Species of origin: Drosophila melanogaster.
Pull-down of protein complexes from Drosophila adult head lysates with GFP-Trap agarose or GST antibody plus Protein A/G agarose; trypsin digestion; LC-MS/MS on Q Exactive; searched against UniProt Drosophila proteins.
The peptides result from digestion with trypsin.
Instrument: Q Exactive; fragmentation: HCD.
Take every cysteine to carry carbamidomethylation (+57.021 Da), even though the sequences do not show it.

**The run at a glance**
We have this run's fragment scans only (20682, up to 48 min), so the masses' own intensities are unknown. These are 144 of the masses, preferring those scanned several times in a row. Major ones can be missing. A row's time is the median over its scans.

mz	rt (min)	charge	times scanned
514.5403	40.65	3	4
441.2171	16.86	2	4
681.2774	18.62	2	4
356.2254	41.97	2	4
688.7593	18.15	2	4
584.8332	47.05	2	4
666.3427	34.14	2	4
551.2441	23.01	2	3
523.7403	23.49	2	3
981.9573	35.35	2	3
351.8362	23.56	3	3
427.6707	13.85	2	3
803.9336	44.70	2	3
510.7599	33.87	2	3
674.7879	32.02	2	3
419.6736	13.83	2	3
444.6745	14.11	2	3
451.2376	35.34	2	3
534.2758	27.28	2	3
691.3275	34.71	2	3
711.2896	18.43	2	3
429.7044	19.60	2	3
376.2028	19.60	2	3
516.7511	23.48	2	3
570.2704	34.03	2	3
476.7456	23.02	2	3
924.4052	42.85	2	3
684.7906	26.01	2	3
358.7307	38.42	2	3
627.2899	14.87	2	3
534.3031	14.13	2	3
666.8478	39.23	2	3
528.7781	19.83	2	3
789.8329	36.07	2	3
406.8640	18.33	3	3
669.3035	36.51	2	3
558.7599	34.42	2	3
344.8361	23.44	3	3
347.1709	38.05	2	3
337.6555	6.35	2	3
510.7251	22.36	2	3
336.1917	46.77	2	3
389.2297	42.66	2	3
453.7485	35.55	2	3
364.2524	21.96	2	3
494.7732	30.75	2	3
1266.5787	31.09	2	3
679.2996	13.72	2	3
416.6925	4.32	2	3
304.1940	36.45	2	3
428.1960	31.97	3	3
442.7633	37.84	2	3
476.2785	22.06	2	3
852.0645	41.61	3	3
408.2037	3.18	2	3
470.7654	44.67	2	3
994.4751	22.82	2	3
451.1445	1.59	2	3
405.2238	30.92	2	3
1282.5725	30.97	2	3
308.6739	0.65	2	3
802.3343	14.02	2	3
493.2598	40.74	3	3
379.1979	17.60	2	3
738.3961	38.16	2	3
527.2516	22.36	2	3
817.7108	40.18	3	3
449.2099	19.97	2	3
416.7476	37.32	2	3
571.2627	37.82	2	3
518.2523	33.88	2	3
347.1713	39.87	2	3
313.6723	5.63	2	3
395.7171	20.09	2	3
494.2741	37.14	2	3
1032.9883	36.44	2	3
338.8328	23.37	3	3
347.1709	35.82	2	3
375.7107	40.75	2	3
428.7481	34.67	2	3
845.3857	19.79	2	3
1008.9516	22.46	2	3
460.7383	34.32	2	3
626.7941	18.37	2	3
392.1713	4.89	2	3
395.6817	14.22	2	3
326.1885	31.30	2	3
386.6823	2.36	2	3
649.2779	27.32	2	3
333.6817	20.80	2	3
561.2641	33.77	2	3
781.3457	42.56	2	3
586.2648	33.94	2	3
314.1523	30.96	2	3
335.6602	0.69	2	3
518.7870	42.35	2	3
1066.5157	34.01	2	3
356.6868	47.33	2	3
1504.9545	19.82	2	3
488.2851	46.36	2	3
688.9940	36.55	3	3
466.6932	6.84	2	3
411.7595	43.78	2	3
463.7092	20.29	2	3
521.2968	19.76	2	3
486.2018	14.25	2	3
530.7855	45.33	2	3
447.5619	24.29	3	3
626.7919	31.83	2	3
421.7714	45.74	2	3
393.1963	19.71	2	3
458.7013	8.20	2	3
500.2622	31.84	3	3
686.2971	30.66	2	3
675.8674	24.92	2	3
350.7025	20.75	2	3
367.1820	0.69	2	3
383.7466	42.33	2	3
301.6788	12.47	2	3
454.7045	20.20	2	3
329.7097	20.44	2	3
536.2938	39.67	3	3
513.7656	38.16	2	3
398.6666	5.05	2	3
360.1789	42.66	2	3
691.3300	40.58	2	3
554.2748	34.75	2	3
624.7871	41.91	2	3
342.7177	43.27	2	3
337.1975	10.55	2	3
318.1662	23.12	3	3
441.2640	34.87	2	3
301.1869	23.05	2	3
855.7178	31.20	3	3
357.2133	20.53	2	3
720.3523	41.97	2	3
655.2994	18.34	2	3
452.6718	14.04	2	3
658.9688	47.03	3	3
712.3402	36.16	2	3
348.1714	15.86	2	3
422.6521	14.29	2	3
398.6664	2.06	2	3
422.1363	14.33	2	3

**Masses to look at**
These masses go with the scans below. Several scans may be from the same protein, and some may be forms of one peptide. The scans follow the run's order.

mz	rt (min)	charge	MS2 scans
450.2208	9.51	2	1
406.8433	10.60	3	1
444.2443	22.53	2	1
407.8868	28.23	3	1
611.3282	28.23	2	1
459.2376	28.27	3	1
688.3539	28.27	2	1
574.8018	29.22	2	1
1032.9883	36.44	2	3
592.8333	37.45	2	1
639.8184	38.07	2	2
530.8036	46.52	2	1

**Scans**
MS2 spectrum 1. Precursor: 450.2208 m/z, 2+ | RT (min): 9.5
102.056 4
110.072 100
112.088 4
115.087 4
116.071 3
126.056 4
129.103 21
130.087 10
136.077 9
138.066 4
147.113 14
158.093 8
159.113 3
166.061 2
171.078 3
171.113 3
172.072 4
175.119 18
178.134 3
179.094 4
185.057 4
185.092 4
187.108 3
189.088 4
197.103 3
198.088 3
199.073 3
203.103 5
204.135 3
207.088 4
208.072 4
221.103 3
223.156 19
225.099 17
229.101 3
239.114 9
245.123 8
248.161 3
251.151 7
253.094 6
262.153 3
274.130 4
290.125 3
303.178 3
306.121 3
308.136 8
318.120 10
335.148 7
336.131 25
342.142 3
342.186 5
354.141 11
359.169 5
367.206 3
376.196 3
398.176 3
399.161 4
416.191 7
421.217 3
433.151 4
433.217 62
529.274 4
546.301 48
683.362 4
Sequences that fit: {"ESHIGNSR": "99%"}
Protein: Fatty acid synthase (FASN3, Q7PLB8)
What each peak is:
102.056 4 a1
110.072 100 H immonium
112.088 4 R-17 immonium
115.087 4 none
116.071 3 none
126.056 4 none
129.103 21 none
130.087 10 none
136.077 9 none
138.066 4 none
147.113 14 none
158.093 8 y1-17
159.113 3 none
166.061 2 none
171.078 3 none
171.113 3 internal IG
172.072 4 internal GN
175.119 18 y1
178.134 3 none
179.094 4 none
185.057 4 none
185.092 4 none
187.108 3 none
189.088 4 a2
197.103 3 internal SH-28
198.088 3 none
199.073 3 b2-18
203.103 5 none
204.135 3 none
207.088 4 internal SH-18
208.072 4 none
221.103 3 none
223.156 19 internal HI-28
225.099 17 internal SH
229.101 3 none
239.114 9 none
245.123 8 y2-17
248.161 3 none
251.151 7 internal HI
253.094 6 none
262.153 3 y2
274.130 4 none
290.125 3 none
303.178 3 none
306.121 3 none
308.136 8 none
318.120 10 none
335.148 7 none
336.131 25 b3-18
342.142 3 none
342.186 5 y6^2+
354.141 11 b3
359.169 5 y3-17
367.206 3 none
376.196 3 y3
398.176 3 none
399.161 4 none
416.191 7 y4-17
421.217 3 none
433.151 4 none
433.217 62 y4
529.274 4 y5-17
546.301 48 y5
683.362 4 y6

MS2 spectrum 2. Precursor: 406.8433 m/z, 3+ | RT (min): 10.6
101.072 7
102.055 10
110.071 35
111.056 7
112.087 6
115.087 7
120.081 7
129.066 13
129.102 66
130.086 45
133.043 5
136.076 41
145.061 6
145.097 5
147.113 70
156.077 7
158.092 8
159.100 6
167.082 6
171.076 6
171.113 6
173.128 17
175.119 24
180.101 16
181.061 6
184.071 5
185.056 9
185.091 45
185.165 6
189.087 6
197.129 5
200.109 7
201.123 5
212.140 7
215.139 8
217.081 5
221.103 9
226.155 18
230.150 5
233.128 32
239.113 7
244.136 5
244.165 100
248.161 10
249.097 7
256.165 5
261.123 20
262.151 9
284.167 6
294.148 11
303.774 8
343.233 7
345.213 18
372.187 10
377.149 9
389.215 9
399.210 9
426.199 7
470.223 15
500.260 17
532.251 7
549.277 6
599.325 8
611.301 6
Sequences that fit: {"DNECTVTHSR": "90%"}
Protein: FI10950p (CG6579-RB, B9EQX1)
What each peak is:
101.072 7 none
102.055 10 E immonium
110.071 35 H immonium
111.056 7 none
112.087 6 R-17 immonium
115.087 7 none
120.081 7 none
129.066 13 none
129.102 66 none
130.086 45 none
133.043 5 C(cam) immonium
136.076 41 none
145.061 6 none
145.097 5 none
147.113 70 none
156.077 7 none
158.092 8 y1-17
159.100 6 none
167.082 6 none
171.076 6 none
171.113 6 none
173.128 17 none
175.119 24 y1
180.101 16 none
181.061 6 none
184.071 5 none
185.056 9 none
185.091 45 none
185.165 6 none
189.087 6 none
197.129 5 none
200.109 7 y3^2+
201.123 5 none
212.140 7 none
215.139 8 none
217.081 5 none
221.103 9 none
226.155 18 none
230.150 5 none
233.128 32 none
239.113 7 none
244.136 5 none
244.165 100 none
248.161 10 none
249.097 7 none
256.165 5 none
261.123 20 none
262.151 9 y2
284.167 6 none
294.148 11 none
303.774 8 none
343.233 7 none
345.213 18 none
372.187 10 none
377.149 9 none
389.215 9 none
399.210 9 y3
426.199 7 none
470.223 15 none
500.260 17 y4
532.251 7 none
549.277 6 none
599.325 8 y5
611.301 6 none

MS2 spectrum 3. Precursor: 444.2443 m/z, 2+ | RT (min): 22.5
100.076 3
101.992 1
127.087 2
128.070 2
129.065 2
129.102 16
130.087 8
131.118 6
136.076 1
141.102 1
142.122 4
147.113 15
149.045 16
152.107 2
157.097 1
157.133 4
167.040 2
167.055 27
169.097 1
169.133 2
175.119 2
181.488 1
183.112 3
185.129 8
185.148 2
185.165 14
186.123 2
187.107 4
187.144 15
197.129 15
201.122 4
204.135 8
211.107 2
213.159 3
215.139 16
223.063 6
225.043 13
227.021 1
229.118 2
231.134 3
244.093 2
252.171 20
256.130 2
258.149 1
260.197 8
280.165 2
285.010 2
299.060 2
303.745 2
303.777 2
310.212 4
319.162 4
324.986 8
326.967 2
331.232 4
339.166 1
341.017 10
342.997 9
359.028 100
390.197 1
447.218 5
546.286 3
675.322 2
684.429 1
Sequences that fit: {"LVEVGADGK": "99%"}
Protein: Fatty acid synthase (FASN3, Q7PLB8)
What each peak is:
100.076 3 none
101.992 1 none
127.087 2 none
128.070 2 none
129.065 2 none
129.102 16 y1-18
130.087 8 y1-17
131.118 6 none
136.076 1 none
141.102 1 none
142.122 4 none
147.113 15 y1
149.045 16 none
152.107 2 none
157.097 1 none
157.133 4 none
167.040 2 none
167.055 27 none
169.097 1 none
169.133 2 none
175.119 2 none
181.488 1 none
183.112 3 none
185.129 8 none
185.148 2 none
185.165 14 a2
186.123 2 y2-18
187.107 4 y2-17
187.144 15 none
197.129 15 none
201.122 4 none
204.135 8 y2
211.107 2 none
213.159 3 b2
215.139 16 none
223.063 6 none
225.043 13 none
227.021 1 none
229.118 2 none
231.134 3 none
244.093 2 none
252.171 20 none
256.130 2 none
258.149 1 none
260.197 8 none
280.165 2 none
285.010 2 none
299.060 2 none
303.745 2 none
303.777 2 none
310.212 4 none
319.162 4 y3
324.986 8 none
326.967 2 none
331.232 4 none
339.166 1 none
341.017 10 none
342.997 9 none
359.028 100 none
390.197 1 y4
447.218 5 y5
546.286 3 y6
675.322 2 y7
684.429 1 none

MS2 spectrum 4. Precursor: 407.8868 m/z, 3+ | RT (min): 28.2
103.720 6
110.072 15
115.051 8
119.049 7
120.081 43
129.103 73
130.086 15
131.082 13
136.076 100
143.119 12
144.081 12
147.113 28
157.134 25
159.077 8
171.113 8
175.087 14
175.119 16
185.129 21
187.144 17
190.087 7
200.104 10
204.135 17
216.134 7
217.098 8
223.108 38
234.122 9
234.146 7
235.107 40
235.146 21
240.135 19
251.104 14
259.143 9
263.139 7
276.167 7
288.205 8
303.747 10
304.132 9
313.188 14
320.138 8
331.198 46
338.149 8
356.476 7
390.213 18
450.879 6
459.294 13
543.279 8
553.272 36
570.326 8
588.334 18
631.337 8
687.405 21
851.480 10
Sequences that fit: {"GGVASYVEKPSK": "99%"}
Protein: Fatty acid synthase (FASN3, Q7PLB8)
What each peak is:
103.720 6 none
110.072 15 none
115.051 8 b2
119.049 7 none
120.081 43 none
129.103 73 y1-18
130.086 15 y1-17
131.082 13 none
136.076 100 Y immonium
143.119 12 none
144.081 12 none
147.113 28 y1
157.134 25 none
159.077 8 none
171.113 8 none
175.087 14 none
175.119 16 none
185.129 21 none
187.144 17 none
190.087 7 none
200.104 10 none
204.135 17 none
216.134 7 y2-18
217.098 8 none
223.108 38 none
234.122 9 none
234.146 7 y2
235.107 40 none
235.146 21 none
240.135 19 none
251.104 14 none
259.143 9 none
263.139 7 none
276.167 7 none
288.205 8 none
303.747 10 none
304.132 9 none
313.188 14 y3-18
320.138 8 none
331.198 46 y3
338.149 8 none
356.476 7 none
390.213 18 none
450.879 6 none
459.294 13 y4
543.279 8 none
553.272 36 none
570.326 8 y5-18
588.334 18 y5
631.337 8 none
687.405 21 y6
851.480 10 none

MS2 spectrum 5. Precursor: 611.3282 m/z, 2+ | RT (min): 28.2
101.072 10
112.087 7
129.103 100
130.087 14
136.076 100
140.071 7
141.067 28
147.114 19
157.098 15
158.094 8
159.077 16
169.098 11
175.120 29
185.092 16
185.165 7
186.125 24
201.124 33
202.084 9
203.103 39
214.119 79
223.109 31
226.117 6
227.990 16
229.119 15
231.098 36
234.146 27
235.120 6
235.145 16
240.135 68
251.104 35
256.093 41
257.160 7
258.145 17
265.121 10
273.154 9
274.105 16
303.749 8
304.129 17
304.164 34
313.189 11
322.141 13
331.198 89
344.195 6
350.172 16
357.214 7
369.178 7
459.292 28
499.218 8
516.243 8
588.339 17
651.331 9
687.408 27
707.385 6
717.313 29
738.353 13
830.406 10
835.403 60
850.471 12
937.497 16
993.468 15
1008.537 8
Same neutral mass as scan 4, at another charge and at about the same time. Shared peaks include scan 4's y1, y2, y3, y4, y5 and y6.
Sequences that fit: {"GGVASYVEKPSK": "99%"}
Protein: Fatty acid synthase (FASN3, Q7PLB8)
What each peak is:
101.072 10 none
112.087 7 none
129.103 100 y1-18
130.087 14 y1-17
136.076 100 Y immonium
140.071 7 none
141.067 28 none
147.114 19 y1
157.098 15 none
158.094 8 none
159.077 16 none
169.098 11 none
175.120 29 none
185.092 16 none
185.165 7 none
186.125 24 a3
201.124 33 none
202.084 9 none
203.103 39 none
214.119 79 b3
223.109 31 none
226.117 6 none
227.990 16 none
229.119 15 none
231.098 36 none
234.146 27 y2
235.120 6 none
235.145 16 none
240.135 68 internal VAS-18
251.104 35 none
256.093 41 none
257.160 7 none
258.145 17 internal VAS
265.121 10 none
273.154 9 none
274.105 16 none
303.749 8 none
304.129 17 internal ASY-18
304.164 34 none
313.189 11 y3-18
322.141 13 internal ASY
331.198 89 y3
344.195 6 none
350.172 16 internal SYV
357.214 7 internal VEK
369.178 7 none
459.292 28 y4
499.218 8 none
516.243 8 none
588.339 17 y5
651.331 9 none
687.408 27 y6
707.385 6 none
717.313 29 none
738.353 13 none
830.406 10 none
835.403 60 none
850.471 12 y7
937.497 16 y8
993.468 15 none
1008.537 8 y9
Probably mixed in: TEYLSNPDER (2+, m/z 612.28): y1 175.120, b2 231.098, y2 304.164, y4 516.243, y6 717.313, y7 830.406, y8 993.468

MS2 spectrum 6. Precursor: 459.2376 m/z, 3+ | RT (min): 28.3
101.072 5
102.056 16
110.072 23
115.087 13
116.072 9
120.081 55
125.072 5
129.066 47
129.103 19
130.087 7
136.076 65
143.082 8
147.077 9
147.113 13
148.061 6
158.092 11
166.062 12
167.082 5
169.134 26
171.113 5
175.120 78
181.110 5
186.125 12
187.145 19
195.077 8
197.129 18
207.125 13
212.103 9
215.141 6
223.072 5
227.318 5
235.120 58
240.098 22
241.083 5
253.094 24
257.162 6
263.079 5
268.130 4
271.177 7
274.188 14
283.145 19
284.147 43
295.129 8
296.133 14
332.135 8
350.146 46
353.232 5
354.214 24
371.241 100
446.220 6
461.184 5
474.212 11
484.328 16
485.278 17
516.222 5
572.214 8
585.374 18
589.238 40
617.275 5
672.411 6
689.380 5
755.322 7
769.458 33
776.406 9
Sequences that fit: {"EQPHDPSTLPVR": "99%"}
Protein: Fatty acid synthase (FASN3, Q7PLB8)
What each peak is:
101.072 5 Q immonium
102.056 16 a1
110.072 23 H immonium
115.087 13 none
116.072 9 none
120.081 55 none
125.072 5 none
129.066 47 none
129.103 19 none
130.087 7 none
136.076 65 none
143.082 8 none
147.077 9 none
147.113 13 none
148.061 6 none
158.092 11 y1-17
166.062 12 none
167.082 5 none
169.134 26 none
171.113 5 none
175.120 78 y1
181.110 5 none
186.125 12 y3^2+
187.145 19 none
195.077 8 none
197.129 18 none
207.125 13 none
212.103 9 none
215.141 6 none
223.072 5 none
227.318 5 none
235.120 58 none
240.098 22 b2-18
241.083 5 b2-17
253.094 24 none
257.162 6 y2-17
263.079 5 none
268.130 4 none
271.177 7 none
274.188 14 y2
283.145 19 none
284.147 43 none
295.129 8 none
296.133 14 none
332.135 8 none
350.146 46 internal PHD
353.232 5 y3-18
354.214 24 y3-17
371.241 100 y3
446.220 6 none
461.184 5 none
474.212 11 b4-18
484.328 16 y4
485.278 17 none
516.222 5 none
572.214 8 none
585.374 18 y5
589.238 40 b5-18
617.275 5 none
672.411 6 y6
689.380 5 none
755.322 7 none
769.458 33 y7
776.406 9 none

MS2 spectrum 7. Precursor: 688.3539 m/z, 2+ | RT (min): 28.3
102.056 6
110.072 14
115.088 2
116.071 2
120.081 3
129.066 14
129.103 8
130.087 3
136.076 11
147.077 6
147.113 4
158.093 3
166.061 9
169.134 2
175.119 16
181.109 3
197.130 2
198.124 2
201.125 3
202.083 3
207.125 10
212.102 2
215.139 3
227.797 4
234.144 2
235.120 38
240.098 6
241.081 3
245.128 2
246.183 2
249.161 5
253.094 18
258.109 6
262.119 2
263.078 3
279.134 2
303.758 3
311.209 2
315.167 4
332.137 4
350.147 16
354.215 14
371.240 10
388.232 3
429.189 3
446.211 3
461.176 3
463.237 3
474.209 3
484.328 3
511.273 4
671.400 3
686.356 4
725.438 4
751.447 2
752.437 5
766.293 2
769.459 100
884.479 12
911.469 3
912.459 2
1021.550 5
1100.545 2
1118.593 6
Same neutral mass as scan 6, at another charge and at about the same time. Shared peaks include scan 6's y1, y3, y4 and y7.
Sequences that fit: {"EQPHDPSTLPVR": "99%"}
Protein: Fatty acid synthase (FASN3, Q7PLB8)
What each peak is:
102.056 6 a1
110.072 14 H immonium
115.088 2 none
116.071 2 none
120.081 3 none
129.066 14 none
129.103 8 none
130.087 3 none
136.076 11 none
147.077 6 none
147.113 4 none
158.093 3 y1-17
166.061 9 none
169.134 2 internal PV-28
175.119 16 y1
181.109 3 none
197.130 2 internal PV
198.124 2 none
201.125 3 none
202.083 3 none
207.125 10 internal PH-28
212.102 2 none
215.139 3 internal TL
227.797 4 none
234.144 2 none
235.120 38 internal PH
240.098 6 b2-18
241.081 3 b2-17
245.128 2 none
246.183 2 none
249.161 5 none
253.094 18 internal HD
258.109 6 b2
262.119 2 none
263.078 3 none
279.134 2 none
303.758 3 none
311.209 2 none
315.167 4 none
332.137 4 none
350.147 16 internal PHD
354.215 14 y3-17
371.240 10 y3
388.232 3 none
429.189 3 none
446.211 3 none
461.176 3 none
463.237 3 none
474.209 3 b4-18
484.328 3 y4
511.273 4 y9^2+
671.400 3 none
686.356 4 none
725.438 4 none
751.447 2 y7-18
752.437 5 y7-17
766.293 2 none
769.459 100 y7
884.479 12 y8
911.469 3 none
912.459 2 none
1021.550 5 y9
1100.545 2 none
1118.593 6 y10

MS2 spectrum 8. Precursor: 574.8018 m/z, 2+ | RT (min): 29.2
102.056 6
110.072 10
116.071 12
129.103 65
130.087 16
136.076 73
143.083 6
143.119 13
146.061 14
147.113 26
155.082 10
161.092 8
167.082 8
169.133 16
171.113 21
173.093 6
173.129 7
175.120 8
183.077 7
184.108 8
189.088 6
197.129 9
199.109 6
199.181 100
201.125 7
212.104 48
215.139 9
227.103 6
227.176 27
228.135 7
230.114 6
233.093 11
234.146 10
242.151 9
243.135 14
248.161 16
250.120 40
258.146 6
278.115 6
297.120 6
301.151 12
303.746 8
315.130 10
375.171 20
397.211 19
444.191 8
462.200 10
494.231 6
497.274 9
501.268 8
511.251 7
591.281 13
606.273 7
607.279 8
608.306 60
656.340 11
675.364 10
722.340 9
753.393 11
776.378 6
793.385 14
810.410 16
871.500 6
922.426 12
Sequences that fit: {"LLEANPNYSK": "99%"}
Protein: AT15809p (mfas-RK, E8NH73)
What each peak is:
102.056 6 E immonium
110.072 10 none
116.071 12 none
129.103 65 y1-18
130.087 16 y1-17
136.076 73 Y immonium
143.083 6 none
143.119 13 none
146.061 14 none
147.113 26 y1
155.082 10 none
161.092 8 none
167.082 8 none
169.133 16 none
171.113 21 none
173.093 6 none
173.129 7 none
175.120 8 none
183.077 7 none
184.108 8 none
189.088 6 none
197.129 9 none
199.109 6 none
199.181 100 a2
201.125 7 none
212.104 48 none
215.139 9 none
227.103 6 none
227.176 27 b2
228.135 7 none
230.114 6 none
233.093 11 none
234.146 10 y2
242.151 9 none
243.135 14 none
248.161 16 none
250.120 40 none
258.146 6 none
278.115 6 none
297.120 6 internal EAN-18
301.151 12 none
303.746 8 none
315.130 10 internal EAN
375.171 20 none
397.211 19 y3
444.191 8 none
462.200 10 internal PNYS
494.231 6 y4-17
497.274 9 none
501.268 8 none
511.251 7 y4
591.281 13 y5-17
606.273 7 none
607.279 8 none
608.306 60 y5
656.340 11 none
675.364 10 none
722.340 9 y6
753.393 11 none
776.378 6 none
793.385 14 y7
810.410 16 none
871.500 6 none
922.426 12 y8

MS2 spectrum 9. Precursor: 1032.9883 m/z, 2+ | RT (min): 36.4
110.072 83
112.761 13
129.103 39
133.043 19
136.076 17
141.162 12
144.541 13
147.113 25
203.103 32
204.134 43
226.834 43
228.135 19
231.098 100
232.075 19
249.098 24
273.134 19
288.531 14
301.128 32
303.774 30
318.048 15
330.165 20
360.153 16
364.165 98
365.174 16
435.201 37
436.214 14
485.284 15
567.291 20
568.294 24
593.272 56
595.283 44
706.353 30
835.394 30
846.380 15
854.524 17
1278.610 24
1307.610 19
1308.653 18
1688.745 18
Sequences that fit: {"TEVQHYSGTNIELGTACGK": "99%"}
Protein: Large ribosomal subunit protein eL30 (B5RIJ9)
What each peak is:
110.072 83 H immonium
112.761 13 none
129.103 39 y1-18
133.043 19 C(cam) immonium
136.076 17 Y immonium
141.162 12 none
144.541 13 none
147.113 25 y1
203.103 32 a2
204.134 43 y2
226.834 43 none
228.135 19 internal VQ
231.098 100 b2
232.075 19 internal AC
249.098 24 none
273.134 19 internal HY-28
288.531 14 none
301.128 32 internal HY
303.774 30 none
318.048 15 none
330.165 20 b3
360.153 16 internal SGTN
364.165 98 y3
365.174 16 none
435.201 37 y4
436.214 14 none
485.284 15 none
567.291 20 a5
568.294 24 none
593.272 56 y6
595.283 44 b5
706.353 30 y7
835.394 30 y8
846.380 15 none
854.524 17 none
1278.610 24 none
1307.610 19 none
1308.653 18 none
1688.745 18 none

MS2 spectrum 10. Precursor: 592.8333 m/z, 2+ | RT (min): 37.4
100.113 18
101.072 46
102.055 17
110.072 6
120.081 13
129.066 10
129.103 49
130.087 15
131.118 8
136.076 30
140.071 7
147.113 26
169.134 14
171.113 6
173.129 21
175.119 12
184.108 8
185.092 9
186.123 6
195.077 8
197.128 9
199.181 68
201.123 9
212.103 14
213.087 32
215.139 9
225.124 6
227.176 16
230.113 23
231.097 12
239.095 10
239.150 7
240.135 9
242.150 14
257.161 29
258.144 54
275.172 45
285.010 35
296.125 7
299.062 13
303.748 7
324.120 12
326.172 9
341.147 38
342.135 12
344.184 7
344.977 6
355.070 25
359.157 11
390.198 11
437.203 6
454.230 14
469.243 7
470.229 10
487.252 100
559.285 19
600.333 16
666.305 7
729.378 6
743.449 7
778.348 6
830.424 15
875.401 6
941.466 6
Sequences that fit: {"LLQTELPDQK": "90%"}
Protein: AT15809p (mfas-RK, E8NH73)
What each peak is:
100.113 18 none
101.072 46 Q immonium
102.055 17 E immonium
110.072 6 none
120.081 13 none
129.066 10 none
129.103 49 y1-18
130.087 15 y1-17
131.118 8 none
136.076 30 none
140.071 7 none
147.113 26 y1
169.134 14 none
171.113 6 none
173.129 21 none
175.119 12 none
184.108 8 none
185.092 9 none
186.123 6 none
195.077 8 none
197.128 9 none
199.181 68 a2
201.123 9 none
212.103 14 none
213.087 32 none
215.139 9 none
225.124 6 none
227.176 16 b2
230.113 23 none
231.097 12 none
239.095 10 none
239.150 7 none
240.135 9 none
242.150 14 none
257.161 29 y2-18
258.144 54 y2-17
275.172 45 y2
285.010 35 none
296.125 7 none
299.062 13 none
303.748 7 none
324.120 12 none
326.172 9 internal LPD
341.147 38 internal PDQ
342.135 12 none
344.184 7 internal TEL
344.977 6 none
355.070 25 none
359.157 11 internal QTE
390.198 11 y3
437.203 6 none
454.230 14 internal LPDQ
469.243 7 y4-18
470.229 10 y4-17
487.252 100 y4
559.285 19 none
600.333 16 y5
666.305 7 none
729.378 6 y6
743.449 7 none
778.348 6 none
830.424 15 y7
875.401 6 none
941.466 6 y8-17

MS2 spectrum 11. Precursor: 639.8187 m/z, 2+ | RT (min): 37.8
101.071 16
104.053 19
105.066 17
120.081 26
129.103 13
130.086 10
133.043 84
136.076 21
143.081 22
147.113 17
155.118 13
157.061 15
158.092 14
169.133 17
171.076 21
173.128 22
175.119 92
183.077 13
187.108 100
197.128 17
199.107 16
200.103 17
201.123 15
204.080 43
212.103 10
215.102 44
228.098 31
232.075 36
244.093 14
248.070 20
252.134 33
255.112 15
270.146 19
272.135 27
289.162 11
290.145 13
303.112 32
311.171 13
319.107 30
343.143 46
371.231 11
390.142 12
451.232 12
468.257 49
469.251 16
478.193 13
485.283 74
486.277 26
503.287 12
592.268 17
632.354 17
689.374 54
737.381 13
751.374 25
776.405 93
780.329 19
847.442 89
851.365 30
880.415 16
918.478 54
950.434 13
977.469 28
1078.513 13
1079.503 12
Sequences that fit: {"DVAQQSFDQIK": "65%"}
Protein: Fatty acid synthase (FASN3, Q7PLB8), if the peptide is right
What each peak is:
101.071 16 Q immonium
104.053 19 none
105.066 17 none
120.081 26 F immonium
129.103 13 y1-18
130.086 10 y1-17
133.043 84 none
136.076 21 none
143.081 22 none
147.113 17 y1
155.118 13 none
157.061 15 none
158.092 14 none
169.133 17 none
171.076 21 none
173.128 22 none
175.119 92 none
183.077 13 none
187.108 100 a2
197.128 17 none
199.107 16 none
200.103 17 none
201.123 15 none
204.080 43 none
212.103 10 none
215.102 44 b2
228.098 31 none
232.075 36 none
244.093 14 none
248.070 20 none
252.134 33 none
255.112 15 none
270.146 19 none
272.135 27 none
289.162 11 none
290.145 13 none
303.112 32 none
311.171 13 none
319.107 30 none
343.143 46 none
371.231 11 y3-17
390.142 12 none
451.232 12 none
468.257 49 none
469.251 16 none
478.193 13 none
485.283 74 none
486.277 26 none
503.287 12 y4
592.268 17 none
632.354 17 none
689.374 54 none
737.381 13 y6
751.374 25 none
776.405 93 none
780.329 19 none
847.442 89 y7-18
851.365 30 none
880.415 16 none
918.478 54 none
950.434 13 none
977.469 28 none
1078.513 13 none
1079.503 12 none

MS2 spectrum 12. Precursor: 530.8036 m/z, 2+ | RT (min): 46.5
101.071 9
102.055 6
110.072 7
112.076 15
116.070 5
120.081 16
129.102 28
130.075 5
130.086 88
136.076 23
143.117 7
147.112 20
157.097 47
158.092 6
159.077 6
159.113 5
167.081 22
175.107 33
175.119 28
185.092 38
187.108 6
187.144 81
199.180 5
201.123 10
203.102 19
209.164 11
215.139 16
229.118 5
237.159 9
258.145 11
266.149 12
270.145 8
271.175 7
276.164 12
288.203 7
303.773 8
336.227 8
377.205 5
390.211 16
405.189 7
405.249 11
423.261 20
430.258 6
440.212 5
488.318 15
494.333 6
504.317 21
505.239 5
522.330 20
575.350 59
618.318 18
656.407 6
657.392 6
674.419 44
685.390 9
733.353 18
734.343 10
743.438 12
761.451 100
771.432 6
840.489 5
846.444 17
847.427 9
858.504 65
Sequences that fit: {"TTPSVSSLIR": "99%"}
Protein: Fatty acid synthase (FASN3, Q7PLB8)
What each peak is:
101.071 9 none
102.055 6 none
110.072 7 none
112.076 15 none
116.070 5 none
120.081 16 none
129.102 28 none
130.075 5 none
130.086 88 none
136.076 23 none
143.117 7 none
147.112 20 none
157.097 47 none
158.092 6 y1-17
159.077 6 none
159.113 5 none
167.081 22 none
175.107 33 a2
175.119 28 y1
185.092 38 b2-18
187.108 6 none
187.144 81 none
199.180 5 none
201.123 10 none
203.102 19 b2
209.164 11 none
215.139 16 none
229.118 5 none
237.159 9 none
258.145 11 none
266.149 12 none
270.145 8 none
271.175 7 y2-17
276.164 12 none
288.203 7 y2
303.773 8 none
336.227 8 none
377.205 5 none
390.211 16 none
405.189 7 none
405.249 11 none
423.261 20 none
430.258 6 none
440.212 5 none
488.318 15 y4
494.333 6 none
504.317 21 none
505.239 5 none
522.330 20 none
575.350 59 y5
618.318 18 none
656.407 6 y6-18
657.392 6 y6-17
674.419 44 y6
685.390 9 none
733.353 18 none
734.343 10 none
743.438 12 y7-18
761.451 100 y7
771.432 6 none
840.489 5 y8-18
846.444 17 none
847.427 9 none
858.504 65 y8

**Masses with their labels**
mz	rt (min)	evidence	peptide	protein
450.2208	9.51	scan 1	ESHIGNSR	FASN3
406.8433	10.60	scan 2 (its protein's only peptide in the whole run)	DNECTVTHSR	FI10950p (B9EQX1) (rests on one peptide)
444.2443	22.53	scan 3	LVEVGADGK	FASN3
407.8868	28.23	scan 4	GGVASYVEKPSK	FASN3
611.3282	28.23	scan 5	GGVASYVEKPSK	FASN3
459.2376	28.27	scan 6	EQPHDPSTLPVR	FASN3
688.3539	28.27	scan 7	EQPHDPSTLPVR	FASN3
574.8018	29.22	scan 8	LLEANPNYSK	mfas-RK
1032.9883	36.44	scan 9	TEVQHYSGTNIELGTACGK	Large ribosomal subunit protein eL30 (B5RIJ9)
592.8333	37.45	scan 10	LLQTELPDQK	mfas-RK
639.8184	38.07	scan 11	DVAQQSFDQIK (uncertain)	FASN3, if the peptide is right
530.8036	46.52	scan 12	TTPSVSSLIR	FASN3

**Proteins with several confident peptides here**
- Scans 1, 3, 4, 5, 6, 7 and 12: 5 peptides of Fatty acid synthase (FASN3, Q7PLB8). These scans cover residues 849-858, 1168-1176, 1500-1511, 1597-1604 and 1738-1749 of its 2394 residues. Scan 11 may belong here too.
- Scans 8 and 10: 2 peptides of AT15809p (mfas-RK, E8NH73). These scans cover residues 404-413 and 759-768 of its 916 residues.